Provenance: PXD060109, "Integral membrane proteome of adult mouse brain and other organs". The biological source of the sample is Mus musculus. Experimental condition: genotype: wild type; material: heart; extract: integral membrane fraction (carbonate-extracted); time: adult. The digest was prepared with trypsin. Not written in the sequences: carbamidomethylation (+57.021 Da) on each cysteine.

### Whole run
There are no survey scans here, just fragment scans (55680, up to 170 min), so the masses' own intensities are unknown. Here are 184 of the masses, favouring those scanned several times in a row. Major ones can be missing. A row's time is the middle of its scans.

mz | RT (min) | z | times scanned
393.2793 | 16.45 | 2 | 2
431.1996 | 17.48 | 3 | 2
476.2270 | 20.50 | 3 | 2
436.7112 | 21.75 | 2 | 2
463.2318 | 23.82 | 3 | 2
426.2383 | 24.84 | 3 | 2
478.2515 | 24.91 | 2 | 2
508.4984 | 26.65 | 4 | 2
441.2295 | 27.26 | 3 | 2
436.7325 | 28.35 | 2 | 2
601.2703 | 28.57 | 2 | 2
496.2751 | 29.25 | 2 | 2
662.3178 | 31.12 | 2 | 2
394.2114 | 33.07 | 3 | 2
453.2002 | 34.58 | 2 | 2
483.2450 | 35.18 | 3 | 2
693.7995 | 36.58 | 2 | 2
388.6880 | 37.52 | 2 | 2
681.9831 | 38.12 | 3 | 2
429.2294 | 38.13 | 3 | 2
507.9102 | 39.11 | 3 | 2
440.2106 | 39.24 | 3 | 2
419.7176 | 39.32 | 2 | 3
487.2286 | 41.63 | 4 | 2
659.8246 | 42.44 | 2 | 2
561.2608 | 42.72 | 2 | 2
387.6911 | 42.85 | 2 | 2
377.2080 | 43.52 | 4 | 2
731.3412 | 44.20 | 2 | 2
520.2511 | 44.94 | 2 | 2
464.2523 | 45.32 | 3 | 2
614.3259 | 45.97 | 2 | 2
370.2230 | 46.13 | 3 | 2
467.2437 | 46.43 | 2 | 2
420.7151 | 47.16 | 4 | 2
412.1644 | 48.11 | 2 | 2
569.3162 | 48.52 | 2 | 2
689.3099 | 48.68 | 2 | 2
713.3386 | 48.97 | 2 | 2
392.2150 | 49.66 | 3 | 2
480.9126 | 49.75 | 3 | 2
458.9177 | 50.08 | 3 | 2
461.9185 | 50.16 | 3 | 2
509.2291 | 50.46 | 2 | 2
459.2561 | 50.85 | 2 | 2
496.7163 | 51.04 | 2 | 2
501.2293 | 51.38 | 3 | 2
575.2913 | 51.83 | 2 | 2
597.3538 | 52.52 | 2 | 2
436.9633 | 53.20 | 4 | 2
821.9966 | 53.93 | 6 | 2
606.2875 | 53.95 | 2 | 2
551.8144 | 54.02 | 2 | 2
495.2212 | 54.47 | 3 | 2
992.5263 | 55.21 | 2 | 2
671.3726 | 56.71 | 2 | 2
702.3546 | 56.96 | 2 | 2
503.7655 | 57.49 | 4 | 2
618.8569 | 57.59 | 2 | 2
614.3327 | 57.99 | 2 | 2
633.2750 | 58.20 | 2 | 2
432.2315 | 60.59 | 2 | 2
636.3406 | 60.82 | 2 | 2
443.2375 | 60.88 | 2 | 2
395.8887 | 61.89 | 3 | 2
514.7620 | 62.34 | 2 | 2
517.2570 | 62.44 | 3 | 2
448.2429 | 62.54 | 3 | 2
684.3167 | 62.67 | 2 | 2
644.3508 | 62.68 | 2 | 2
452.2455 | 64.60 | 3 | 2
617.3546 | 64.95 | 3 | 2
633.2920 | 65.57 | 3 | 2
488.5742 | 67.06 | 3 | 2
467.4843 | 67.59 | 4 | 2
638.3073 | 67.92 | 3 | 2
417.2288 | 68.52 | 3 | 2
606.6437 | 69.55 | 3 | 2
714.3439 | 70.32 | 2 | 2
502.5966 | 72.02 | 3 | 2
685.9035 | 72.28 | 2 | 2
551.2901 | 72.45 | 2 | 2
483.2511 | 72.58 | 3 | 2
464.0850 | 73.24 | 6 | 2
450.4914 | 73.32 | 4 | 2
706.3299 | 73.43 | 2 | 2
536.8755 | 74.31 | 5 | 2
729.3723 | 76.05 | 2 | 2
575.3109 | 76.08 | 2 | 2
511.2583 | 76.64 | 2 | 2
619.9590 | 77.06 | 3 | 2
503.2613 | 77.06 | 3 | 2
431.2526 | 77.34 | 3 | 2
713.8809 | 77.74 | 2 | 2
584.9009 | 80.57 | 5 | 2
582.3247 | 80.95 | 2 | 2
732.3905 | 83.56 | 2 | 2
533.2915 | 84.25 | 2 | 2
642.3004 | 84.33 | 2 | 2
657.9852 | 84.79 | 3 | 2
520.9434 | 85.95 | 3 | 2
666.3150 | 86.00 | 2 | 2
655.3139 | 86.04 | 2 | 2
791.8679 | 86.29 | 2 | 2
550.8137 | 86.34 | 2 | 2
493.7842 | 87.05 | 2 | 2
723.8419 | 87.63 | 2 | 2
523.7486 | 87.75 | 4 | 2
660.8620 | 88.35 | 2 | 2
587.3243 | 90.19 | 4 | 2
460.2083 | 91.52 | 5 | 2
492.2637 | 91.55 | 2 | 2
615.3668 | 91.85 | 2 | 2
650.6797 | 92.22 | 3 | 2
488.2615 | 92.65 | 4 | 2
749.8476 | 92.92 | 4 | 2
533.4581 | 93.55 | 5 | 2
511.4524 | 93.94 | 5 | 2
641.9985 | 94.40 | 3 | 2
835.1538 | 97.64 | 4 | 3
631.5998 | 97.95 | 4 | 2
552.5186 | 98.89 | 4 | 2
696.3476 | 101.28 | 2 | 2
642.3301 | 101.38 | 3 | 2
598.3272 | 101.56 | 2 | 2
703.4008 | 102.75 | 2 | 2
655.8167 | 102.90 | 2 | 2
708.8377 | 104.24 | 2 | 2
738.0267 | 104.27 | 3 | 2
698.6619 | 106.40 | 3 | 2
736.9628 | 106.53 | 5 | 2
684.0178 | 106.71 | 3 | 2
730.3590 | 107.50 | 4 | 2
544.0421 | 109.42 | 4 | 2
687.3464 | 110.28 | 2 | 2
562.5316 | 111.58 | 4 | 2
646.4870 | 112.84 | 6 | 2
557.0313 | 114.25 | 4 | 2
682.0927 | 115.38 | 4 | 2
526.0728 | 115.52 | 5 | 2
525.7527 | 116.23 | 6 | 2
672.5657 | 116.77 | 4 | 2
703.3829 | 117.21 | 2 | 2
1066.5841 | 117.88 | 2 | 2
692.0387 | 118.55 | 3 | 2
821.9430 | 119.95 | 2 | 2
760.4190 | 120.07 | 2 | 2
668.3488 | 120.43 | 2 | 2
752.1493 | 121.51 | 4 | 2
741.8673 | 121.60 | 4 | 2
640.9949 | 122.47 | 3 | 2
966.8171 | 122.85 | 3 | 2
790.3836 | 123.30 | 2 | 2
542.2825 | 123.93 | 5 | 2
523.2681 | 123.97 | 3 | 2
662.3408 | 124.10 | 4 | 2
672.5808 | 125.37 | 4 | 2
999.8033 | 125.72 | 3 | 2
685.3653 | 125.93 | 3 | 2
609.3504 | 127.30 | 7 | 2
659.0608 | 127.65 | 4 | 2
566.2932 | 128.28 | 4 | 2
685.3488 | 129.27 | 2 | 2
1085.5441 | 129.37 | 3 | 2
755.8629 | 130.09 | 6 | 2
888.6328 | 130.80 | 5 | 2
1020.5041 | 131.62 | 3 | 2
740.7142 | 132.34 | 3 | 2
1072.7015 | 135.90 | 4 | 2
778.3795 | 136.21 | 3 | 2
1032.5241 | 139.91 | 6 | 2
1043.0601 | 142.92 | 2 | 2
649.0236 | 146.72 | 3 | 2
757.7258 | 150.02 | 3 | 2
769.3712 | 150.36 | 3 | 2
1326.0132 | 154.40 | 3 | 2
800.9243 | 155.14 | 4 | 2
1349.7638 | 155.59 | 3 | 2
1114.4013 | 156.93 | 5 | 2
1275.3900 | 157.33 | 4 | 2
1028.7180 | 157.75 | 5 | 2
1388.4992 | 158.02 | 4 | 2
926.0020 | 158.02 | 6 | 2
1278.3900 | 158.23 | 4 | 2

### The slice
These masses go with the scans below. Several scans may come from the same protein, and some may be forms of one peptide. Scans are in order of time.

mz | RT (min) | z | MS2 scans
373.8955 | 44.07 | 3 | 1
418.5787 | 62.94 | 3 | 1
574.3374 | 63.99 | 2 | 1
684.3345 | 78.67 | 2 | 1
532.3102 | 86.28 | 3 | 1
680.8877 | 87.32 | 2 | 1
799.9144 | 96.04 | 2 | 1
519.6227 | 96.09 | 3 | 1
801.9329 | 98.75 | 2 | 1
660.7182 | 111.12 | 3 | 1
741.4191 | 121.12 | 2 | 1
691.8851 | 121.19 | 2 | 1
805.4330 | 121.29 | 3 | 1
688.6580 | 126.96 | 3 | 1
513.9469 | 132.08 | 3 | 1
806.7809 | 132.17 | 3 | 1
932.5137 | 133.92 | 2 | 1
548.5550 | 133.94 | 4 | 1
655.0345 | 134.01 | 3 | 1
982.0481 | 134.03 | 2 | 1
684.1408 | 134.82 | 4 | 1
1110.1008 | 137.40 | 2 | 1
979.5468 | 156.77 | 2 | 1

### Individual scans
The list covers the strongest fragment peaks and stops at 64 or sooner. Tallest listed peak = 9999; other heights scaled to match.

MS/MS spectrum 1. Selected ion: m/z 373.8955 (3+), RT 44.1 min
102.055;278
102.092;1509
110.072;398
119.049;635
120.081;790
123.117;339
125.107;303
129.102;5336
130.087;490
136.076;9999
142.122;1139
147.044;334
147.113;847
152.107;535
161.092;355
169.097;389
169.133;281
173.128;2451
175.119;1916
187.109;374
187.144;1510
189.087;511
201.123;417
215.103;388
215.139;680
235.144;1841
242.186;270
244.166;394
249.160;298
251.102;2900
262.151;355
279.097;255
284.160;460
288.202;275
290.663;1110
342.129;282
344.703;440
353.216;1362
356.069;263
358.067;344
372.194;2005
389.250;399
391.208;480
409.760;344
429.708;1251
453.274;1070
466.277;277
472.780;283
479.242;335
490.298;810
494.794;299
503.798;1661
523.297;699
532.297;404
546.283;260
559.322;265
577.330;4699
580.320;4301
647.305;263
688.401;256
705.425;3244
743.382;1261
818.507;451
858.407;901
Marked peaks:
m/z 175.12: y1
m/z 288.20: y2
m/z 389.25: y3
m/z 490.30: y4
m/z 577.33: y5
m/z 705.43: y6
m/z 353.22: y6 2+
m/z 818.51: y7
m/z 409.76: y7 2+
m/z 453.27: y8 2+
m/z 503.80: y9 2+
m/z 215.14: b2
m/z 559.32: y5-H2O
m/z 688.40: y6-NH3
m/z 344.70: y6-NH3 2+
m/z 494.79: y9-H2O 2+
m/z 284.16: b3-H2O
m/z 187.14: a2
Sequence: LTSIKSTTLR (very high)
Probable co-eluting peptide: YVDYGGYKR [z=3] - y3 466.28, y4 523.30, y5 580.32, y6 743.38, y7 858.41

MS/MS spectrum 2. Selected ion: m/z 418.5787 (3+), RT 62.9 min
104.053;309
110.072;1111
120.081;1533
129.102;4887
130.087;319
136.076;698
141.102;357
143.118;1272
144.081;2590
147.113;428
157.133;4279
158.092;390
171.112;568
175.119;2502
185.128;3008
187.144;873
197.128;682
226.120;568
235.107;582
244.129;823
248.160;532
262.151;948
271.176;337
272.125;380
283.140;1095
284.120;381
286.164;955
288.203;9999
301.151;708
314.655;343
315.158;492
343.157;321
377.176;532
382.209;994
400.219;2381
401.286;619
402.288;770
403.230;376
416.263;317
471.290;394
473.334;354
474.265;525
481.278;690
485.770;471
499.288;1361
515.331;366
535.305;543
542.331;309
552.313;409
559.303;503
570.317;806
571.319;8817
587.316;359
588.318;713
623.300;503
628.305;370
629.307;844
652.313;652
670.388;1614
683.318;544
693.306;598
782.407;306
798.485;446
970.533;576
Marked peaks:
m/z 175.12: y1
m/z 288.20: y2
m/z 403.23: y3
m/z 474.27: y4
m/z 571.32: y5
m/z 286.16: y5 2+
m/z 670.39: y6
m/z 798.49: y7
m/z 970.53: y9
m/z 485.77: y9 2+
m/z 535.31: y10 2+
m/z 185.13: b2
m/z 158.09: y1-NH3
m/z 271.18: y2-NH3
m/z 157.13: a2
m/z 143.12: internal AV-CO
m/z 171.11: internal AV
m/z 197.13: internal VP
m/z 244.13: internal DK
m/z 272.13: internal VGD
m/z 301.15: internal GDK
m/z 400.22: internal VGDK
Sequence: IAVGDKVPADIR (very high)

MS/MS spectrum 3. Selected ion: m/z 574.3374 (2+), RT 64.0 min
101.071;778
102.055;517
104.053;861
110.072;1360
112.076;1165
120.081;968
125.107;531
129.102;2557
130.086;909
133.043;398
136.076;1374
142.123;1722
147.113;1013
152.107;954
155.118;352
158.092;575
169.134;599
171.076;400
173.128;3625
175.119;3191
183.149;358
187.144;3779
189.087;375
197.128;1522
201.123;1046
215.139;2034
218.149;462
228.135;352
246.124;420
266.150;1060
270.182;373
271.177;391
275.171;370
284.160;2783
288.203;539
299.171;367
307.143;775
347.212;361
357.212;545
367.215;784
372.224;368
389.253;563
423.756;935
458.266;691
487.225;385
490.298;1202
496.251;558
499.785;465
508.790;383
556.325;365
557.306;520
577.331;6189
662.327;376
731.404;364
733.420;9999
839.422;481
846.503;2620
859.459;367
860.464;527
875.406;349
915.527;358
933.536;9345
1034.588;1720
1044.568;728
Relative to scan 1, this peptide measures about 28.00 Da heavier. Shared peaks include that scan's b2, y1, y2, y3, y4 and y5. Shifted by that mass, divided by the ion's charge: scan 1's y6 to 733.42, y6 2+ to 367.22, y7 to 846.50, y7 2+ to 423.76.
Marked peaks:
m/z 175.12: y1
m/z 288.20: y2
m/z 389.25: y3
m/z 490.30: y4
m/z 577.33: y5
m/z 733.42: y6
m/z 367.22: y6 2+
m/z 846.50: y7
m/z 423.76: y7 2+
m/z 933.54: y8
m/z 1034.59: y9
m/z 215.14: b2
m/z 158.09: y1-NH3
m/z 271.18: y2-NH3
m/z 372.22: y3-NH3
m/z 915.53: y8-H2O
m/z 458.27: y8-H2O 2+
m/z 508.79: y9-H2O 2+
m/z 197.13: b2-H2O
m/z 284.16: b3-H2O
m/z 187.14: a2
m/z 171.08: internal TS-H2O
m/z 173.13: internal SI-CO
m/z 189.09: internal TS
m/z 201.12: internal SI
m/z 270.18: internal IK(fo)
m/z 357.21: internal SIK(fo)
Sequence: LTSIK(fo)STTLR (high)

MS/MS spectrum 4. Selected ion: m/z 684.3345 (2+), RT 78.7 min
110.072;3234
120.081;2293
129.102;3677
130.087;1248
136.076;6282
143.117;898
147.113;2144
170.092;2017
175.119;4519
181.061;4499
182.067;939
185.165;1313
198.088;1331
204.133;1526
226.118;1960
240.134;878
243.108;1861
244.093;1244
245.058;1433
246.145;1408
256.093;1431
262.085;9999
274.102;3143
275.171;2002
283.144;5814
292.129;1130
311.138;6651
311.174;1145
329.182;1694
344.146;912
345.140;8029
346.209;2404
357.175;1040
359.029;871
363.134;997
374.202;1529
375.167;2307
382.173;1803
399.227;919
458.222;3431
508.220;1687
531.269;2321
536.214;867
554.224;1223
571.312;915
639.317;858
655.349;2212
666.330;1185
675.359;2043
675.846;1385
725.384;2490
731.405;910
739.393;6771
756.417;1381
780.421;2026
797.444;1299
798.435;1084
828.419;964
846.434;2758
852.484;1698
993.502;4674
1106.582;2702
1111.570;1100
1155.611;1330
Marked peaks:
m/z 147.11: y1
m/z 204.13: y2
m/z 275.17: y3
m/z 346.21: y4
m/z 731.41: y8
m/z 846.43: y9
m/z 993.50: y10
m/z 1106.58: y11
m/z 262.09: b2
m/z 375.17: b3
m/z 129.10: y1-H2O
m/z 130.09: y1-NH3
m/z 329.18: y4-NH3
m/z 828.42: y9-H2O
m/z 198.09: b2-CH4SO
m/z 245.06: b2-NH3
m/z 311.17: b3-CH4SO
m/z 256.09: internal S(fo)GT-H2O
m/z 274.10: internal S(fo)GT
m/z 120.08: F immonium
Sequence: NM(ox)LFS(fo)GTNIAAGK (high)

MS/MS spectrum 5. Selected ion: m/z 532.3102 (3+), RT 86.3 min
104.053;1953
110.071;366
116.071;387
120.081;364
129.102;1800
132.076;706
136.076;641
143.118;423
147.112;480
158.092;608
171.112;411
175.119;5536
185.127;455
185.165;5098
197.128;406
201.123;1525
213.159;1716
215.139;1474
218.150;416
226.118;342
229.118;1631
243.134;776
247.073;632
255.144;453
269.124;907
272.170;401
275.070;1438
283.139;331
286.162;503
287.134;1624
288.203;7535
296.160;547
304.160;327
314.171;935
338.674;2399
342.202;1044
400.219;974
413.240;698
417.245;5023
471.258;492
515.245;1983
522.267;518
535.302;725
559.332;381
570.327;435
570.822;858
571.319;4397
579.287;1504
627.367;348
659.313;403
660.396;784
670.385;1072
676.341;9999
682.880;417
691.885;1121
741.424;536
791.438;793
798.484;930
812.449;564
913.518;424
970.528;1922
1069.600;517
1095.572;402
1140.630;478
Against scan 2, the neutral mass is about 341.19 Da heavier. The peaks in common include that scan's y1, y2, y5, y5 2+, y6, y7, y9 and y10 2+.
Marked peaks:
m/z 175.12: y1
m/z 288.20: y2
m/z 571.32: y5
m/z 286.16: y5 2+
m/z 670.39: y6
m/z 798.48: y7
m/z 913.52: y8
m/z 970.53: y9
m/z 1069.60: y10
m/z 535.30: y10 2+
m/z 1140.63: y11
m/z 570.82: y11 2+
m/z 627.37: y12 2+
m/z 691.89: y13 2+
m/z 741.42: y14 2+
m/z 213.16: b2
m/z 342.20: b3
m/z 158.09: y1-NH3
m/z 682.88: y13-H2O 2+
m/z 185.17: a2
m/z 143.12: internal AV-CO
m/z 171.11: internal AV
m/z 185.13: internal IA
m/z 197.13: internal VP
m/z 201.12: internal VE-CO
m/z 215.14: internal EI-CO
m/z 229.12: internal VE
m/z 243.13: internal EI
m/z 296.16: internal EIA-H2O
m/z 314.17: internal EIA
m/z 400.22: internal VGDK
m/z 413.24: internal VEIA
Sequence: IVEIAVGDKVPADIR (very high)

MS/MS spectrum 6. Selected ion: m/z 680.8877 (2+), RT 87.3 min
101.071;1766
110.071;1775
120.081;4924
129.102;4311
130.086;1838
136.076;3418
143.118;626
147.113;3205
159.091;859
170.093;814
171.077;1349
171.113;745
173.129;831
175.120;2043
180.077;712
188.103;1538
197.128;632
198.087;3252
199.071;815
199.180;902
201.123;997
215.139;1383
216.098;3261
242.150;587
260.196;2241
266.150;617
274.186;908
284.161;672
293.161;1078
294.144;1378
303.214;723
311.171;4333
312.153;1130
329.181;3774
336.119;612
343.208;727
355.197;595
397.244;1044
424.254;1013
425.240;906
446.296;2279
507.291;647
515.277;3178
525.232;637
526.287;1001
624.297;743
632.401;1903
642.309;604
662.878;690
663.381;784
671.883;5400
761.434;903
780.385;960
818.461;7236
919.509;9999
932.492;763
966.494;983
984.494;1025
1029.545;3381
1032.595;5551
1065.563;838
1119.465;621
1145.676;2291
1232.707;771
Marked peaks:
m/z 147.11: y1
m/z 260.20: y2
m/z 446.30: y4
m/z 632.40: y6
m/z 761.43: y7
m/z 818.46: y8
m/z 919.51: y9
m/z 1032.60: y10
m/z 1145.68: y11
m/z 1232.71: y12
m/z 216.10: b2
m/z 329.18: b3
m/z 129.10: y1-H2O
m/z 130.09: y1-NH3
m/z 198.09: b2-H2O
m/z 199.07: b2-NH3
m/z 311.17: b3-H2O
m/z 312.15: b3-NH3
m/z 424.25: b4-H2O
m/z 425.24: b4-NH3
m/z 526.29: b5-NH3
m/z 984.49: b10-H2O
m/z 101.07: a1
m/z 188.10: a2
m/z 671.88: prec-H2O 2+
m/z 173.13: internal SI-CO
m/z 197.13: internal LT-H2O
m/z 201.12: internal SI
m/z 215.14: internal LT
Sequence: QSILTGESVSVIK (very high)

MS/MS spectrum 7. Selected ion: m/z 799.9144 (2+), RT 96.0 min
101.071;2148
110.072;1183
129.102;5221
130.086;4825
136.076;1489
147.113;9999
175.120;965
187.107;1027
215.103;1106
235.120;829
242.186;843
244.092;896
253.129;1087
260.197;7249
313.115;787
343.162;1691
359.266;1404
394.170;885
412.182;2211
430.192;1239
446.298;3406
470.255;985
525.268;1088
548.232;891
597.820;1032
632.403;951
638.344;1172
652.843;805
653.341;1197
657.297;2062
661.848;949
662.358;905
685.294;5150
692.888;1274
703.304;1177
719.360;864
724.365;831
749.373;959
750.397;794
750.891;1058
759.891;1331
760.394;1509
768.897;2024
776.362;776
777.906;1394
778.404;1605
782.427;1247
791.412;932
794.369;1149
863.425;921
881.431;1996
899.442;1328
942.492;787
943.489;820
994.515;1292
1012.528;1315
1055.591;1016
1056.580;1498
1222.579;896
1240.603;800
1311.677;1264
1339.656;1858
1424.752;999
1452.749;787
Relative to scan 6, this peptide measures about 238.05 Da heavier. The peaks in common include that scan's y1, y2, y4 and y6.
Marked peaks:
m/z 147.11: y1
m/z 260.20: y2
m/z 359.27: y3
m/z 446.30: y4
m/z 632.40: y6
m/z 215.10: b2
m/z 343.16: b3
m/z 430.19: b4
m/z 129.10: y1-H2O
m/z 130.09: y1-NH3
m/z 242.19: y2-H2O
m/z 412.18: b4-H2O
m/z 525.27: b5-H2O
m/z 638.34: b6-H2O
m/z 187.11: a2
m/z 101.07: Q immonium
Sequence: VDQSILTGESVSVIK plus an aluminium ion in place of three protons (+23.958 Da), site not determined (high)

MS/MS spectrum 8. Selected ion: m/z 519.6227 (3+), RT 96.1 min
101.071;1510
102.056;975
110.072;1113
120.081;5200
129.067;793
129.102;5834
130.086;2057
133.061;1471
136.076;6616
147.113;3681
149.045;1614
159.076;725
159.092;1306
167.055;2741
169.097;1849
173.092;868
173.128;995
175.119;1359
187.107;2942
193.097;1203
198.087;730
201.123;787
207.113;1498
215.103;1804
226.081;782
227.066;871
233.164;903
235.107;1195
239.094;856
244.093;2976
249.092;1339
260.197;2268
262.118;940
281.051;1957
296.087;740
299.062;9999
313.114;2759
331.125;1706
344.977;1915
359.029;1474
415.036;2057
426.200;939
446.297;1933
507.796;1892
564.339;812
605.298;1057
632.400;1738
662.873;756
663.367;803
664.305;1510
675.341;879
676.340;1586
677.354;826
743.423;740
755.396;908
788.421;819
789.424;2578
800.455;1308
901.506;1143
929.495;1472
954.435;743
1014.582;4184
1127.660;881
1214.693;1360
Relative to scan 7, this peptide measures about 41.97 Da lighter. The peaks in common include scan 7's b2, y1, y2, y4 and y6.
Marked peaks:
m/z 147.11: y1
m/z 260.20: y2
m/z 446.30: y4
m/z 632.40: y6
m/z 743.42: y7
m/z 800.46: y8
m/z 901.51: y9
m/z 1014.58: y10
m/z 507.80: y10 2+
m/z 1127.66: y11
m/z 564.34: y11 2+
m/z 1214.69: y12
m/z 215.10: b2
m/z 129.10: y1-H2O
m/z 130.09: y1-NH3
m/z 662.87: y13-H2O 2+
m/z 663.37: y13-NH3 2+
m/z 187.11: a2
m/z 313.11: internal DQS-H2O
m/z 331.13: internal DQS
m/z 101.07: Q immonium
Sequence: VDQSILTGE(-h2o)SVSVIK (moderate) or VDQSILT(-h2o)GESVSVIK (very low)
Same sequence; the site is what is uncertain.

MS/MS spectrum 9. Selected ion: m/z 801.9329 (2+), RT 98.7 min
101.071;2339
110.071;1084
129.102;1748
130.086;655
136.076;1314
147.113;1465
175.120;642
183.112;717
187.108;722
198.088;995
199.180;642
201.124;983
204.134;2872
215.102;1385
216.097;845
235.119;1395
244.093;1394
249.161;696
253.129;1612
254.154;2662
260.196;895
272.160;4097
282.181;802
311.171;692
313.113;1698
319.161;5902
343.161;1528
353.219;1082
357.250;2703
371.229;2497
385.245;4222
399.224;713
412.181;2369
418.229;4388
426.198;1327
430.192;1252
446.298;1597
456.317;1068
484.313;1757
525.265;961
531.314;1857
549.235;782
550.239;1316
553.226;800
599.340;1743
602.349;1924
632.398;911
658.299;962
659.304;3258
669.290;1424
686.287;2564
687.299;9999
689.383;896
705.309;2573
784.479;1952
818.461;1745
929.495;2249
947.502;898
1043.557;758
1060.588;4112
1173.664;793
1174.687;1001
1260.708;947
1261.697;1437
Relative to scan 7, this peptide measures about 4.04 Da heavier. Recurring here: scan 7's b2, b3, b4, y1, y2, y4 and y6.
Marked peaks:
m/z 147.11: y1
m/z 260.20: y2
m/z 446.30: y4
m/z 632.40: y6
m/z 818.46: y8
m/z 947.50: y9
m/z 1060.59: y10
m/z 1173.66: y11
m/z 1260.71: y12
m/z 215.10: b2
m/z 343.16: b3
m/z 430.19: b4
m/z 129.10: y1-H2O
m/z 130.09: y1-NH3
m/z 929.50: y9-H2O
m/z 1043.56: y10-NH3
m/z 412.18: b4-H2O
m/z 525.27: b5-H2O
m/z 187.11: a2
m/z 101.07: Q immonium
Sequence: VDQSILT(fo)GESVSVIK (high)

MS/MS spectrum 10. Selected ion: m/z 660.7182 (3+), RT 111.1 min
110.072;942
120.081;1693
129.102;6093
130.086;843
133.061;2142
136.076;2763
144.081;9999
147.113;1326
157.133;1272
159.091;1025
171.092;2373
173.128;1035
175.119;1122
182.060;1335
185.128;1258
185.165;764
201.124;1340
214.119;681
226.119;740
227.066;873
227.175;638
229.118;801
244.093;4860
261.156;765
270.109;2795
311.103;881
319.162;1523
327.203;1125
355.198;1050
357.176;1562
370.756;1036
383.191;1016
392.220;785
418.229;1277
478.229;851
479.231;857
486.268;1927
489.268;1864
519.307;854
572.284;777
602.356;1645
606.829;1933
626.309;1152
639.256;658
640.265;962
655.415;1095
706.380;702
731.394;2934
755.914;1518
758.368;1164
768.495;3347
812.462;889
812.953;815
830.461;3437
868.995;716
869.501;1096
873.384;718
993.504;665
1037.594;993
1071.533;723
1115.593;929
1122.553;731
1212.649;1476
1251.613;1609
Marked peaks:
m/z 147.11: y1
m/z 319.16: y3
m/z 418.23: y4
m/z 489.27: y5
m/z 602.36: y6
m/z 731.39: y7
m/z 830.46: y8
m/z 1115.59: y11
m/z 1212.65: y12
m/z 606.83: y12 2+
m/z 768.50: b7
m/z 1037.59: b10
m/z 519.31: b10 2+
m/z 129.10: y1-H2O
m/z 130.09: y1-NH3
m/z 812.46: y8-H2O
m/z 270.11: internal PGD
m/z 383.19: internal PGDI
Sequence: IKAKDIVPGDIVEIAVGDK (very high)

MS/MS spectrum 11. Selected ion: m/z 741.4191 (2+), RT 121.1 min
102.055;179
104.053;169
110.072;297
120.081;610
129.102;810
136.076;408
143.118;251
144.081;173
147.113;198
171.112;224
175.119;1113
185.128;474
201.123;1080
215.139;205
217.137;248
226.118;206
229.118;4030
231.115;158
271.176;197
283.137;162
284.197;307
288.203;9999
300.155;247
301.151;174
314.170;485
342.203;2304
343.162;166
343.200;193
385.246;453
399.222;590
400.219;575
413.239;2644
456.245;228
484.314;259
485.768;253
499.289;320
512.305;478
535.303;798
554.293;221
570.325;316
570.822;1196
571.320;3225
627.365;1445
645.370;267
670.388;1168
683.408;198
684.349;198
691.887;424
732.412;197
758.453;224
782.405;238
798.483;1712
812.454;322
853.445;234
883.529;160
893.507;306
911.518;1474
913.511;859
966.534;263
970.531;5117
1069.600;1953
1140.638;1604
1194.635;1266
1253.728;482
Against scan 5, the neutral mass is about 113.09 Da lighter. Recurring here: that scan's y8, y9, y10, y10 2+, y11, y11 2+, y12 2+ and y13 2+. Shifted by that mass: that scan's b3 to 229.12 (b2 here).
Marked peaks:
m/z 175.12: y1
m/z 288.20: y2
m/z 571.32: y5
m/z 670.39: y6
m/z 798.48: y7
m/z 913.51: y8
m/z 970.53: y9
m/z 485.77: y9 2+
m/z 1069.60: y10
m/z 535.30: y10 2+
m/z 1140.64: y11
m/z 570.82: y11 2+
m/z 1253.73: y12
m/z 627.37: y12 2+
m/z 691.89: y13 2+
m/z 229.12: b2
m/z 342.20: b3
m/z 413.24: b4
m/z 512.31: b5
m/z 812.45: b8
m/z 911.52: b9
m/z 1194.64: b12
m/z 271.18: y2-NH3
m/z 554.29: y5-NH3
m/z 893.51: b9-H2O
m/z 201.12: a2
m/z 385.25: a4
m/z 484.31: a5
m/z 883.53: a9
m/z 732.41: prec-H2O 2+
m/z 143.12: internal AV-CO
m/z 171.11: internal AV
m/z 185.13: internal IA
m/z 284.20: internal IAV
m/z 300.16: internal ADI
m/z 301.15: internal GDK
m/z 314.17: internal EIA
m/z 343.16: internal AVGD
m/z 343.20: internal DKV
m/z 400.22: internal VGDK
m/z 102.06: E immonium
Sequence: VEIAVGDKVPADIR (very high)

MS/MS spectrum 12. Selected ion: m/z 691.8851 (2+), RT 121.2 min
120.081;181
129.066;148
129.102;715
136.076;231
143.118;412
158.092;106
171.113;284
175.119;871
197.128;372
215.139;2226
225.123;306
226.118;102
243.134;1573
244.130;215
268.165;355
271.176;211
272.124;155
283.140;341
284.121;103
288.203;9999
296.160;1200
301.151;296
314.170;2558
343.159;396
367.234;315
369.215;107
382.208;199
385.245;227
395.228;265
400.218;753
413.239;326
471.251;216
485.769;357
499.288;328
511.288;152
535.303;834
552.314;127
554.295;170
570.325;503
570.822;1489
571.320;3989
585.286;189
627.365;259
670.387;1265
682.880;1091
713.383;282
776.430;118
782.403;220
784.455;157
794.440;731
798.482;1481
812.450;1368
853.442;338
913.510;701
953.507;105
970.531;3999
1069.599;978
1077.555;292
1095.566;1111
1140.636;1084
Against scan 11, this peptide measures about 99.07 Da lighter. The peaks in common include scan 11's y8, y9, y9 2+, y10, y10 2+, y11, y11 2+ and y12 2+. Moved by the same mass: scan 11's b3 to 243.13 (b2 here), b4 to 314.17 (b3 here), b5 to 413.24 (b4 here), b8 to 713.38 (b7 here), b9 to 812.45 (b8 here).
Marked peaks:
m/z 175.12: y1
m/z 288.20: y2
m/z 571.32: y5
m/z 670.39: y6
m/z 798.48: y7
m/z 913.51: y8
m/z 970.53: y9
m/z 485.77: y9 2+
m/z 1069.60: y10
m/z 535.30: y10 2+
m/z 1140.64: y11
m/z 570.82: y11 2+
m/z 627.37: y12 2+
m/z 243.13: b2
m/z 314.17: b3
m/z 413.24: b4
m/z 585.29: b6
m/z 713.38: b7
m/z 812.45: b8
m/z 1095.57: b11
m/z 158.09: y1-NH3
m/z 271.18: y2-NH3
m/z 554.30: y5-NH3
m/z 953.51: y9-NH3
m/z 225.12: b2-H2O
m/z 296.16: b3-H2O
m/z 395.23: b4-H2O
m/z 794.44: b8-H2O
m/z 1077.56: b11-H2O
m/z 215.14: a2
m/z 385.25: a4
m/z 784.46: a8
m/z 682.88: prec-H2O 2+
m/z 143.12: internal AV-CO
m/z 171.11: internal AV
m/z 197.13: internal VP
m/z 244.13: internal DK
m/z 268.17: internal VPA
m/z 272.12: internal VGD
m/z 301.15: internal GDK
m/z 343.16: internal AVGD
m/z 400.22: internal VGDK
Sequence: EIAVGDKVPADIR (very high)

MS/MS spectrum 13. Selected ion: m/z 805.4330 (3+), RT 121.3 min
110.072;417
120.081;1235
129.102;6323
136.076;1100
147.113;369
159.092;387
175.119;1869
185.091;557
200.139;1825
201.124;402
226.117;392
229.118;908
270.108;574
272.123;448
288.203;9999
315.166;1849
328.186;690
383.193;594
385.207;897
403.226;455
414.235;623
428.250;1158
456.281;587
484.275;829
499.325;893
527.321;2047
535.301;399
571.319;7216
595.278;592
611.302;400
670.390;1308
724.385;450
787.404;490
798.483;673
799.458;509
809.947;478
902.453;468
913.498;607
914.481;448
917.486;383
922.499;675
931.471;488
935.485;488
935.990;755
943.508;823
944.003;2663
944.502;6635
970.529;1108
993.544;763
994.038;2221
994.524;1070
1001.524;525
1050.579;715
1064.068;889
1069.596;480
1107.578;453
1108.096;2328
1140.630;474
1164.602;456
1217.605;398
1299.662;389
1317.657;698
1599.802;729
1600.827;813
Compared with scan 5, this peptide measures about 819.37 Da heavier. Shared peaks include scan 5's y5, y6, y7, y8, y9, y10, y10 2+ and y11.
Marked peaks:
m/z 175.12: y1
m/z 288.20: y2
m/z 403.23: y3
m/z 571.32: y5
m/z 670.39: y6
m/z 798.48: y7
m/z 913.50: y8
m/z 970.53: y9
m/z 1069.60: y10
m/z 535.30: y10 2+
m/z 1140.63: y11
m/z 944.50: y18 2+
m/z 994.04: y19 2+
m/z 1050.58: y20 2+
m/z 1108.10: y21 2+
m/z 200.14: b2
m/z 315.17: b3
m/z 428.25: b4
m/z 527.32: b5
m/z 922.50: b18 2+
m/z 1064.07: b21 2+
m/z 935.49: y18-H2O 2+
m/z 935.99: y18-NH3 2+
m/z 1599.80: b16-NH3
m/z 499.33: a5
m/z 201.12: internal DI-CO
m/z 229.12: internal DI
m/z 272.12: internal VGD
m/z 328.19: internal DIV
m/z 383.19: internal VPAD
m/z 456.28: internal KDIV
Sequence: AKDIVPGDIVEIAVGDKVPADIR with an aluminium ion in place of three protons (+23.958 Da) (unlocalised) (high)

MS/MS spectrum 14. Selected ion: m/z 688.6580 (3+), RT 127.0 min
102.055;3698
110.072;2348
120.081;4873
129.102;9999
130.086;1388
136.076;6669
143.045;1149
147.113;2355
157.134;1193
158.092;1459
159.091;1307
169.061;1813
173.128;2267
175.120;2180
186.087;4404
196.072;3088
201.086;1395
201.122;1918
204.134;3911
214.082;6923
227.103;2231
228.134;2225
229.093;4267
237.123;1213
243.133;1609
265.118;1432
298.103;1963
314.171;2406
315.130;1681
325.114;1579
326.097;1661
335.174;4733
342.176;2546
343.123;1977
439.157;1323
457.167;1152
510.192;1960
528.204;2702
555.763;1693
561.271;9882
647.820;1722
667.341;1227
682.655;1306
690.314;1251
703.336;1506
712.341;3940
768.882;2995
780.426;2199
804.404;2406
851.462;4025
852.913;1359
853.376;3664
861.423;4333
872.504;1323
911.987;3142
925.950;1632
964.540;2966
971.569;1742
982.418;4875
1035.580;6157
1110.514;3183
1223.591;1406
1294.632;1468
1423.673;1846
Marked peaks:
m/z 147.11: y1
m/z 204.13: y2
m/z 335.17: y3
m/z 561.27: y5
m/z 690.31: y6
m/z 853.38: y7
m/z 982.42: y8
m/z 1110.51: y9
m/z 555.76: y9 2+
m/z 1223.59: y10
m/z 1294.63: y11
m/z 647.82: y11 2+
m/z 1423.67: y12
m/z 712.34: y12 2+
m/z 768.88: y13 2+
m/z 804.40: y14 2+
m/z 861.42: y15 2+
m/z 925.95: y16 2+
m/z 143.05: b1
m/z 214.08: b2
m/z 343.12: b3
m/z 457.17: b4
m/z 528.20: b5
m/z 129.10: y1-H2O
m/z 130.09: y1-NH3
m/z 703.34: y12-H2O 2+
m/z 852.91: y15-NH3 2+
m/z 196.07: b2-H2O
m/z 325.11: b3-H2O
m/z 326.10: b3-NH3
m/z 439.16: b4-H2O
m/z 510.19: b5-H2O
m/z 186.09: a2
m/z 315.13: a3
m/z 682.66: prec-H2O 3+
m/z 201.09: internal AE
m/z 227.10: internal EP
m/z 243.13: internal IE
m/z 314.17: internal AIE
m/z 102.06: E immonium
m/z 136.08: Y immonium
Sequence: (fo)-NAENAIEALKEYEPEMGK (moderate)

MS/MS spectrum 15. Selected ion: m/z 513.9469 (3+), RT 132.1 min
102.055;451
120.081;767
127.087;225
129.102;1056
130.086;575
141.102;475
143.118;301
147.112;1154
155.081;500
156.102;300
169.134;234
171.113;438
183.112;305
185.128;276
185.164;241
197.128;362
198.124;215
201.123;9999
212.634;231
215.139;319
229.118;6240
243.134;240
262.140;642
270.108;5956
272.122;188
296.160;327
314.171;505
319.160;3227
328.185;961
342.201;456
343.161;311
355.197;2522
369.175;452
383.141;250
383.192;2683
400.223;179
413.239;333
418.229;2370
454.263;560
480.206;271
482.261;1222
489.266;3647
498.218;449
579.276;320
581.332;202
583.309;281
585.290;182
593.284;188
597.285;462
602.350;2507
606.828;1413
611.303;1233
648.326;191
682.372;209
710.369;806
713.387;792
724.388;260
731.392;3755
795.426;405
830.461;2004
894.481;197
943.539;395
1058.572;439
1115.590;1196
Relative to scan 10, the neutral mass is about 440.31 Da lighter. Shared peaks include that scan's y3, y4, y5, y6, y7, y8, y11 and y12 2+. Shifted by that mass: scan 10's b7 to 328.19 (b3 here), b10 to 597.29 (b6 here).
Marked peaks:
m/z 147.11: y1
m/z 262.14: y2
m/z 319.16: y3
m/z 418.23: y4
m/z 489.27: y5
m/z 602.35: y6
m/z 731.39: y7
m/z 830.46: y8
m/z 943.54: y9
m/z 1058.57: y10
m/z 1115.59: y11
m/z 606.83: y12 2+
m/z 229.12: b2
m/z 328.19: b3
m/z 482.26: b5
m/z 597.29: b6
m/z 710.37: b7
m/z 129.10: y1-H2O
m/z 130.09: y1-NH3
m/z 400.22: y4-H2O
m/z 713.39: y7-H2O
m/z 579.28: b6-H2O
m/z 201.12: a2
m/z 454.26: a5
m/z 682.37: a7
m/z 127.09: internal PG-CO
m/z 143.12: internal AV-CO
m/z 155.08: internal PG
m/z 169.13: internal VP-CO
m/z 171.11: internal AV
m/z 185.13: internal IA
m/z 197.13: internal VP
m/z 215.14: internal EI-CO
m/z 243.13: internal EI
m/z 270.11: internal PGD
m/z 272.12: internal VGD
m/z 296.16: internal EIA-H2O
m/z 314.17: internal EIA
m/z 342.20: internal IVE
m/z 343.16: internal AVGD
m/z 369.18: internal VPGD
m/z 383.19: internal PGDI
m/z 413.24: internal VEIA
m/z 611.30: internal PGDIVE
m/z 102.06: E immonium
Sequence: DIVPGDIVEIAVGDK (very high)

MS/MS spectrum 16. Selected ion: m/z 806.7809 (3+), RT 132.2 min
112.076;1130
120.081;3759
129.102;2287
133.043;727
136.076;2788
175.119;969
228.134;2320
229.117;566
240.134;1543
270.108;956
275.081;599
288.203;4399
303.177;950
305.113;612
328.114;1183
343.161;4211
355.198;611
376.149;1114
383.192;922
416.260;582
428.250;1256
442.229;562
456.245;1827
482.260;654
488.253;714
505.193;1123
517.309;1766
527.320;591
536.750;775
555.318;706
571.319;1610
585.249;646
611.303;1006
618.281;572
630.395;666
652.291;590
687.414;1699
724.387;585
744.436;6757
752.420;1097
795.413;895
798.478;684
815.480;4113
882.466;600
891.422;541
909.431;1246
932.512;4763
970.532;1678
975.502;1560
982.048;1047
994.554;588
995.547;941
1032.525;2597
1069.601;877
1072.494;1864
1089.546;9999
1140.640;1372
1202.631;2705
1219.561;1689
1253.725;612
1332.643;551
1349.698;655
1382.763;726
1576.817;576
Relative to scan 13, the neutral mass is about 4.04 Da heavier. Recurring here: that scan's y1, y2, y5, y7, y9, y10 and y11.
Marked peaks:
m/z 175.12: y1
m/z 288.20: y2
m/z 571.32: y5
m/z 798.48: y7
m/z 970.53: y9
m/z 1069.60: y10
m/z 1140.64: y11
m/z 1253.73: y12
m/z 1382.76: y13
m/z 932.51: y18 2+
m/z 982.05: y19 2+
m/z 228.13: b2
m/z 343.16: b3
m/z 456.25: b4
m/z 555.32: b5
m/z 355.20: b7 2+
m/z 428.25: a4
m/z 527.32: a5
m/z 270.11: internal PGD
m/z 383.19: internal PGDI
m/z 482.26: internal PGDIV
m/z 611.30: internal PGDIVE
Sequence: AK(fo)DIVPGDIVEIAVGDKVPADIR (moderate) or (fo)-AKDIVPGDIVEIAVGDKVPADIR (very low)
Same sequence; the site is what is uncertain.

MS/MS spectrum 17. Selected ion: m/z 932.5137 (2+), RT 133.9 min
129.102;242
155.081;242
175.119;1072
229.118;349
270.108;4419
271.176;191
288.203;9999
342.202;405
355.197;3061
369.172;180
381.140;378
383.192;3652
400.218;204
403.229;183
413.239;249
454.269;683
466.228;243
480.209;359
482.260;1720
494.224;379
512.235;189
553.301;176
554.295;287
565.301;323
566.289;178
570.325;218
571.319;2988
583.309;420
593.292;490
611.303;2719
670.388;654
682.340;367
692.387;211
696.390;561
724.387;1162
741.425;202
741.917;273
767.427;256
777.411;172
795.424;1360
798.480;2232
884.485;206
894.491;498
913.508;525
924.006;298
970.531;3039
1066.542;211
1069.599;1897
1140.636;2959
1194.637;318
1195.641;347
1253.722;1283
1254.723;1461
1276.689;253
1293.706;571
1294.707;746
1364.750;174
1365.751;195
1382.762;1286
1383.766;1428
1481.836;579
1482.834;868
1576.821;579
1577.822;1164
Compared with scan 5, the neutral mass is about 269.10 Da heavier. Recurring here: scan 5's y5, y6, y7, y8, y9, y10, y11 and y14 2+. Shifted by that mass: scan 5's b2 to 482.26 (b5 here), b3 to 611.30 (b6 here).
Marked peaks:
m/z 175.12: y1
m/z 288.20: y2
m/z 403.23: y3
m/z 571.32: y5
m/z 670.39: y6
m/z 798.48: y7
m/z 913.51: y8
m/z 970.53: y9
m/z 1069.60: y10
m/z 1140.64: y11
m/z 1253.72: y12
m/z 1382.76: y13
m/z 1481.84: y14
m/z 741.43: y14 2+
m/z 155.08: b2
m/z 270.11: b3
m/z 383.19: b4
m/z 482.26: b5
m/z 611.30: b6
m/z 724.39: b7
m/z 795.42: b8
m/z 894.49: b9
m/z 1066.54: b11
m/z 1194.64: b12
m/z 1293.71: b13
m/z 1576.82: b16
m/z 271.18: y2-NH3
m/z 554.30: y5-NH3
m/z 1364.75: y13-H2O
m/z 593.29: b6-H2O
m/z 777.41: b8-H2O
m/z 355.20: a4
m/z 454.27: a5
m/z 583.31: a6
m/z 696.39: a7
m/z 767.43: a8
m/z 924.01: prec-NH3 2+
m/z 229.12: internal DI
m/z 342.20: internal IVE
m/z 400.22: internal VGDK
m/z 413.24: internal VEIA
m/z 1195.64: b12 M+1
m/z 1254.72: y12 M+1
m/z 1294.71: b13 M+1
m/z 1365.75: y13-H2O M+1
m/z 1383.77: y13 M+1
m/z 1482.83: y14 M+1
Sequence: PGDIVEIAVGDKVPADIR (very high)

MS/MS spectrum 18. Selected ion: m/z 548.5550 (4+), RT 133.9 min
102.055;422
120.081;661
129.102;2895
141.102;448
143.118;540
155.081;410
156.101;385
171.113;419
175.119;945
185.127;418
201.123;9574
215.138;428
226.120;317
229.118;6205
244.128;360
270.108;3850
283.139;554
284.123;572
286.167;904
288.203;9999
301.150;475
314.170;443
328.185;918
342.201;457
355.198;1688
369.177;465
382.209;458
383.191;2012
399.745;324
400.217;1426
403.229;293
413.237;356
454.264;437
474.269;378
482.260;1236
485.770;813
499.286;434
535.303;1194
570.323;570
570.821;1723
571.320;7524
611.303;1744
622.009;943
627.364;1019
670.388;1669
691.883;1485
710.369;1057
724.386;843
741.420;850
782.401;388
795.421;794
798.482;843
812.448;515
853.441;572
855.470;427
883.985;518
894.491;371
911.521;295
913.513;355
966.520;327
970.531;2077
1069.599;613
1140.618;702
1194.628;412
Compared with scan 17, this peptide measures about 327.18 Da heavier. Recurring here: that scan's y3, y5, y6, y7, y8, y9, y10 and y14 2+. Moved by the same mass: scan 17's b2 to 482.26 (b5 here), b4 to 710.37 (b7 here).
Marked peaks:
m/z 175.12: y1
m/z 288.20: y2
m/z 403.23: y3
m/z 474.27: y4
m/z 571.32: y5
m/z 286.17: y5 2+
m/z 670.39: y6
m/z 798.48: y7
m/z 399.75: y7 2+
m/z 913.51: y8
m/z 970.53: y9
m/z 485.77: y9 2+
m/z 1069.60: y10
m/z 535.30: y10 2+
m/z 570.82: y11 2+
m/z 627.36: y12 2+
m/z 691.88: y13 2+
m/z 741.42: y14 2+
m/z 855.47: y16 2+
m/z 883.99: y17 2+
m/z 622.01: y18 3+
m/z 229.12: b2
m/z 328.19: b3
m/z 482.26: b5
m/z 710.37: b7
m/z 201.12: a2
m/z 454.26: a5
m/z 143.12: internal AV-CO
m/z 155.08: internal PG
m/z 171.11: internal AV
m/z 185.13: internal IA
m/z 244.13: internal DK
m/z 270.11: internal PGD
m/z 284.12: internal PAD
m/z 301.15: internal GDK
m/z 314.17: internal EIA
m/z 342.20: internal IVE
m/z 369.18: internal VPGD
m/z 383.19: internal PGDI
m/z 400.22: internal VGDK
m/z 413.24: internal VEIA
m/z 611.30: internal PGDIVE
m/z 102.06: E immonium
Sequence: DIVPGDIVEIAVGDKVPADIR (very high)

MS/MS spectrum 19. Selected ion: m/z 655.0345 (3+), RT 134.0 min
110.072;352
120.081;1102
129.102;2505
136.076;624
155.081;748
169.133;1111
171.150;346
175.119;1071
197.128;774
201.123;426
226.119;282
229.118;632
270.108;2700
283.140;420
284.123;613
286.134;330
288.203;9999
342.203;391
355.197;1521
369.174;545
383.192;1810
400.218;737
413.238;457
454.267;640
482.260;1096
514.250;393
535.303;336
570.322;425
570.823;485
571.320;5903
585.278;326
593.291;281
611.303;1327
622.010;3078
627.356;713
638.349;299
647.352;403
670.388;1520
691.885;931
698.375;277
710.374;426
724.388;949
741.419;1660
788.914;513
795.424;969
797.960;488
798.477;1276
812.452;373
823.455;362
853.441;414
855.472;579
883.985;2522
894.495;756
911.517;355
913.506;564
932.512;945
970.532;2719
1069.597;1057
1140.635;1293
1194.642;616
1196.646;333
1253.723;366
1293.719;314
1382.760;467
Compared with scan 17, the neutral mass is about 99.07 Da heavier. The peaks in common include that scan's y7, y8, y9, y10, y11, y12, y13 and y14 2+. Shifted by that mass: that scan's b3 to 369.17 (b4 here), b4 to 482.26 (b5 here), b6 to 710.37 (b7 here), b7 to 823.46 (b8 here), b8 to 894.50 (b9 here).
Marked peaks:
m/z 175.12: y1
m/z 288.20: y2
m/z 571.32: y5
m/z 670.39: y6
m/z 798.48: y7
m/z 913.51: y8
m/z 970.53: y9
m/z 1069.60: y10
m/z 535.30: y10 2+
m/z 1140.64: y11
m/z 570.82: y11 2+
m/z 1253.72: y12
m/z 1382.76: y13
m/z 691.89: y13 2+
m/z 741.42: y14 2+
m/z 797.96: y15 2+
m/z 855.47: y16 2+
m/z 883.99: y17 2+
m/z 932.51: y18 2+
m/z 622.01: y18 3+
m/z 197.13: b2
m/z 369.17: b4
m/z 482.26: b5
m/z 710.37: b7
m/z 823.46: b8
m/z 894.50: b9
m/z 647.35: b13 2+
m/z 638.35: b13-H2O 2+
m/z 169.13: a2
m/z 454.27: a5
m/z 155.08: internal PG
m/z 201.12: internal DI-CO
m/z 229.12: internal DI
m/z 270.11: internal PGD
m/z 284.12: internal PAD
m/z 342.20: internal IVE
m/z 383.19: internal PGDI
m/z 400.22: internal VGDK
m/z 413.24: internal VEIA
m/z 611.30: internal PGDIVE
Sequence: VPGDIVEIAVGDKVPADIR (very high)

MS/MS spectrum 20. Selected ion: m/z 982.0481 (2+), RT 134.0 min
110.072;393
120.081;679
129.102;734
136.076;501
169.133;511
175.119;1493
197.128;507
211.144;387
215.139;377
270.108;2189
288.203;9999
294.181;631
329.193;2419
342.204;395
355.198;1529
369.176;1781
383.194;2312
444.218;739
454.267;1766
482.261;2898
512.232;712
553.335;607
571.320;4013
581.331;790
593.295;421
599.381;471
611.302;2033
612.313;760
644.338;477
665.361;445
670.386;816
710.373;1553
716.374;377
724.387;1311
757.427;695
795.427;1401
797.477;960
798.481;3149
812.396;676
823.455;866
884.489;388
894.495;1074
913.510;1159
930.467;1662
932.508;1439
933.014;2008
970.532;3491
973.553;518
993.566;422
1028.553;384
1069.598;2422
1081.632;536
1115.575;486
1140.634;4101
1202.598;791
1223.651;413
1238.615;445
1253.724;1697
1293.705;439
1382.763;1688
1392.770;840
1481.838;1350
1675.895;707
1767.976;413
Same neutral mass as scan 19, at another charge and at about the same time. The peaks in common include that scan's y7, y8, y9, y10, y11, y12, y13 and y18 2+.
Marked peaks:
m/z 175.12: y1
m/z 288.20: y2
m/z 571.32: y5
m/z 670.39: y6
m/z 798.48: y7
m/z 913.51: y8
m/z 970.53: y9
m/z 1069.60: y10
m/z 1140.63: y11
m/z 1253.72: y12
m/z 1382.76: y13
m/z 1481.84: y14
m/z 932.51: y18 2+
m/z 197.13: b2
m/z 369.18: b4
m/z 482.26: b5
m/z 581.33: b6
m/z 710.37: b7
m/z 823.46: b8
m/z 894.50: b9
m/z 993.57: b10
m/z 1293.71: b13
m/z 1392.77: b14
m/z 1675.90: b17
m/z 169.13: a2
m/z 454.27: a5
m/z 553.34: a6
m/z 270.11: internal PGD
m/z 342.20: internal IVE
m/z 383.19: internal PGDI
m/z 611.30: internal PGDIVE
m/z 933.01: y18 2+ M+1
Sequence: VPGDIVEIAVGDKVPADIR (very high)

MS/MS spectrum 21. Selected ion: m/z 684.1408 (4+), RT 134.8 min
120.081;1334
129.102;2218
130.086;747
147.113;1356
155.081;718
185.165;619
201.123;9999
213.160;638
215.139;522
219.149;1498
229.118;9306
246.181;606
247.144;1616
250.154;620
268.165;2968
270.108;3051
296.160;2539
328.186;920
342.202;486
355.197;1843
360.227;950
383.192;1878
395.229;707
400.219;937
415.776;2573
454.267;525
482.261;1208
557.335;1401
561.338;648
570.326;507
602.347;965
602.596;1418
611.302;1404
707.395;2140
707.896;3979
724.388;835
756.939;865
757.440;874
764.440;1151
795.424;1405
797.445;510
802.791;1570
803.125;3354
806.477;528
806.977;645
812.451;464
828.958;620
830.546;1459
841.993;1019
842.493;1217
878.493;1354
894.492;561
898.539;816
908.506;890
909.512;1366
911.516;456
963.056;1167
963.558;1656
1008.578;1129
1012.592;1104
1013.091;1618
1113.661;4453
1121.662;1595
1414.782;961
Against scan 18, the neutral mass is about 542.34 Da heavier. Shared peaks include scan 18's b2, b3 and b5. Shifted by that mass, divided by the ion's charge: that scan's y2 to 830.55 (y7 here), y5 to 1113.66 (y10 here), y5 2+ to 557.34 (y10 2+ here), y9 2+ to 756.94 (y14 2+ here), y10 2+ to 806.48 (y15 2+ here).
Marked peaks:
m/z 147.11: y1
m/z 830.55: y7
m/z 415.78: y7 2+
m/z 1113.66: y10
m/z 557.34: y10 2+
m/z 756.94: y14 2+
m/z 806.48: y15 2+
m/z 841.99: y16 2+
m/z 898.54: y17 2+
m/z 963.06: y18 2+
m/z 1012.59: y19 2+
m/z 802.79: y23 3+
m/z 602.35: y23 4+
m/z 229.12: b2
m/z 328.19: b3
m/z 482.26: b5
m/z 129.10: y1-H2O
m/z 130.09: y1-NH3
m/z 201.12: a2
m/z 454.27: a5
m/z 155.08: internal PG
m/z 185.17: internal IV-CO
m/z 213.16: internal IV
m/z 215.14: internal LT
m/z 268.17: internal VPA
m/z 270.11: internal PGD
m/z 342.20: internal IVE
m/z 383.19: internal PGDI
m/z 400.22: internal VGDK
m/z 611.30: internal PGDIVE
m/z 602.60: y23 4+ M+1
m/z 757.44: y14 2+ M+1
m/z 803.13: y23 3+ M+1
m/z 806.98: y15 2+ M+1
m/z 842.49: y16 2+ M+1
m/z 963.56: y18 2+ M+1
m/z 1013.09: y19 2+ M+1
Sequence: DIVPGDIVEIAVGDKVPADIRLTSIK (high)

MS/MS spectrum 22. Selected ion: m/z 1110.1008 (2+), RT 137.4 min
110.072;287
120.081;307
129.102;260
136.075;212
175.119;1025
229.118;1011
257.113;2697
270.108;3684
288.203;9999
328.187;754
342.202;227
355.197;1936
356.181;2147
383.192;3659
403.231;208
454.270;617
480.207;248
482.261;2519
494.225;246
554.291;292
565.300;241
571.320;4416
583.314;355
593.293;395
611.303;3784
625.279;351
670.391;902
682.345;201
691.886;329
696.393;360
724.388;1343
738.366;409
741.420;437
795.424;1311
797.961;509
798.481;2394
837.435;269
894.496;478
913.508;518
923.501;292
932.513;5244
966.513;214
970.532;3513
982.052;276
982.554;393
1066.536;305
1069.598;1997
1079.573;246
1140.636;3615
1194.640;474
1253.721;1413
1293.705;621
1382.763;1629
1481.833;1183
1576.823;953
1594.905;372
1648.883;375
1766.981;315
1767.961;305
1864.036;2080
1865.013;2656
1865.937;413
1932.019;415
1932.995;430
Compared with scan 18, this peptide measures about 28.00 Da heavier. Shared peaks include that scan's y5, y6, y7, y8, y9, y10, y13 2+ and y14 2+. Shifted by that mass: that scan's b2 to 257.11, b3 to 356.18, b7 to 738.37.
Marked peaks:
m/z 175.12: y1
m/z 288.20: y2
m/z 403.23: y3
m/z 571.32: y5
m/z 670.39: y6
m/z 798.48: y7
m/z 913.51: y8
m/z 970.53: y9
m/z 1069.60: y10
m/z 1140.64: y11
m/z 1253.72: y12
m/z 1382.76: y13
m/z 691.89: y13 2+
m/z 1481.83: y14
m/z 741.42: y14 2+
m/z 1594.91: y15
m/z 797.96: y15 2+
m/z 932.51: y18 2+
m/z 982.05: y19 2+
m/z 257.11: b2
m/z 356.18: b3
m/z 625.28: b6
m/z 738.37: b7
m/z 837.44: b8
m/z 1648.88: b16
m/z 554.29: y5-NH3
m/z 923.50: y18-H2O 2+
m/z 229.12: a2
m/z 328.19: a3
m/z 270.11: internal PGD
m/z 342.20: internal IVE
m/z 383.19: internal PGDI
m/z 482.26: internal PGDIV
m/z 611.30: internal PGDIVE
m/z 982.55: y19 2+ M+1
Sequence: (fo)-DIVPGDIVEIAVGDKVPADIR (low)

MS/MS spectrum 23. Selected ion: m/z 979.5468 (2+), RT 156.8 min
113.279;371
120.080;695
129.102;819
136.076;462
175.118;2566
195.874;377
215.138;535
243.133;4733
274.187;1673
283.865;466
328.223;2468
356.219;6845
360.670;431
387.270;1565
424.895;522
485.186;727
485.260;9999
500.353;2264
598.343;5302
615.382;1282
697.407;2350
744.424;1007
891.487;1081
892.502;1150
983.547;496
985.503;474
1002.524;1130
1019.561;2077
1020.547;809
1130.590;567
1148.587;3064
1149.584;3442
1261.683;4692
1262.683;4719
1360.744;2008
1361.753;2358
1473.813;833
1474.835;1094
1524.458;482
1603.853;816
Marked peaks:
m/z 175.12: y1
m/z 274.19: y2
m/z 387.27: y3
m/z 500.35: y4
m/z 615.38: y5
m/z 744.42: y6
m/z 891.49: y7
m/z 1148.59: y9
m/z 1261.68: y10
m/z 1360.74: y11
m/z 1473.81: y12
m/z 243.13: b2
m/z 356.22: b3
m/z 485.26: b4
m/z 598.34: b5
m/z 697.41: b6
m/z 1002.52: y8-NH3
m/z 1130.59: y9-H2O
m/z 215.14: a2
m/z 328.22: a3
m/z 120.08: F immonium
m/z 1149.58: y9 M+1
m/z 1262.68: y10 M+1
m/z 1361.75: y11 M+1
Sequence: (fo)-TLLELVIEQFEDLLVR (high)

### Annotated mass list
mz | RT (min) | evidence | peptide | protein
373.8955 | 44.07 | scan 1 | LTSIKSTTLR | Atp2a2
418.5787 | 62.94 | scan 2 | IAVGDKVPADIR | Atp2a2
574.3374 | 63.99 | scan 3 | LTSIK(fo)STTLR | Atp2a2
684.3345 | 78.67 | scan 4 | NM(ox)LFS(fo)GTNIAAGK | Atp2a2 (or a close relative)
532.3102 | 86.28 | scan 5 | IVEIAVGDKVPADIR | Atp2a2
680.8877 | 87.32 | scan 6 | QSILTGESVSVIK | Atp2a2 (or a close relative)
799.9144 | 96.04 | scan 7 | VDQSILTGESVSVIK with an aluminium ion in place of three protons (+23.958 Da); the site is not settled | Atp2a2 (or a close relative)
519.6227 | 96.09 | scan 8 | VDQSILTGE(-h2o)SVSVIK (site uncertain) | Atp2a2 (or a close relative)
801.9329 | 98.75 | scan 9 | VDQSILT(fo)GESVSVIK | Atp2a2 (or a close relative)
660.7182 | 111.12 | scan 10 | IKAKDIVPGDIVEIAVGDK | Atp2a2
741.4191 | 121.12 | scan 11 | VEIAVGDKVPADIR | Atp2a2
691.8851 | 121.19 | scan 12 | EIAVGDKVPADIR | Atp2a2
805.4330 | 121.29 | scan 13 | AKDIVPGDIVEIAVGDKVPADIR with an aluminium ion in place of three protons (+23.958 Da) (unlocalised) | Atp2a2
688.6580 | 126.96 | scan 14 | (fo)-NAENAIEALKEYEPEMGK (uncertain) | Atp2a2 (or a close relative), if the peptide is right
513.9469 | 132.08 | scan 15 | DIVPGDIVEIAVGDK | Atp2a2
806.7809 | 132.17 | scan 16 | AK(fo)DIVPGDIVEIAVGDKVPADIR (site uncertain) | Atp2a2
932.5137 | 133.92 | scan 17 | PGDIVEIAVGDKVPADIR | Atp2a2
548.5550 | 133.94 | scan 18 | DIVPGDIVEIAVGDKVPADIR | Atp2a2
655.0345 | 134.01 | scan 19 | VPGDIVEIAVGDKVPADIR | Atp2a2
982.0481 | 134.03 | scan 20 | VPGDIVEIAVGDKVPADIR | Atp2a2
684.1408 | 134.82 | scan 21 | DIVPGDIVEIAVGDKVPADIRLTSIK | Atp2a2
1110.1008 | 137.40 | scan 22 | (fo)-DIVPGDIVEIAVGDKVPADIR (uncertain) | Atp2a2, if the peptide is right
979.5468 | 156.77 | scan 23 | (fo)-TLLELVIEQFEDLLVR | Atp2a2

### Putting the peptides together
- Scans 1, 2, 3, 4, 5, 6, 7, 8, 9, 10, 11, 12, 13, 15, 16, 17, 18, 19, 20, 21 and 23: 16 peptides of Sarcoplasmic/endoplasmic reticulum calcium ATPase 2 (Atp2a2, O55143). These scans cover residues 48-63, 140-189 and 206-218 of its 1044 residues. 3 of the peptides could also come from a close relative. Scans 14 and 22 may belong here too.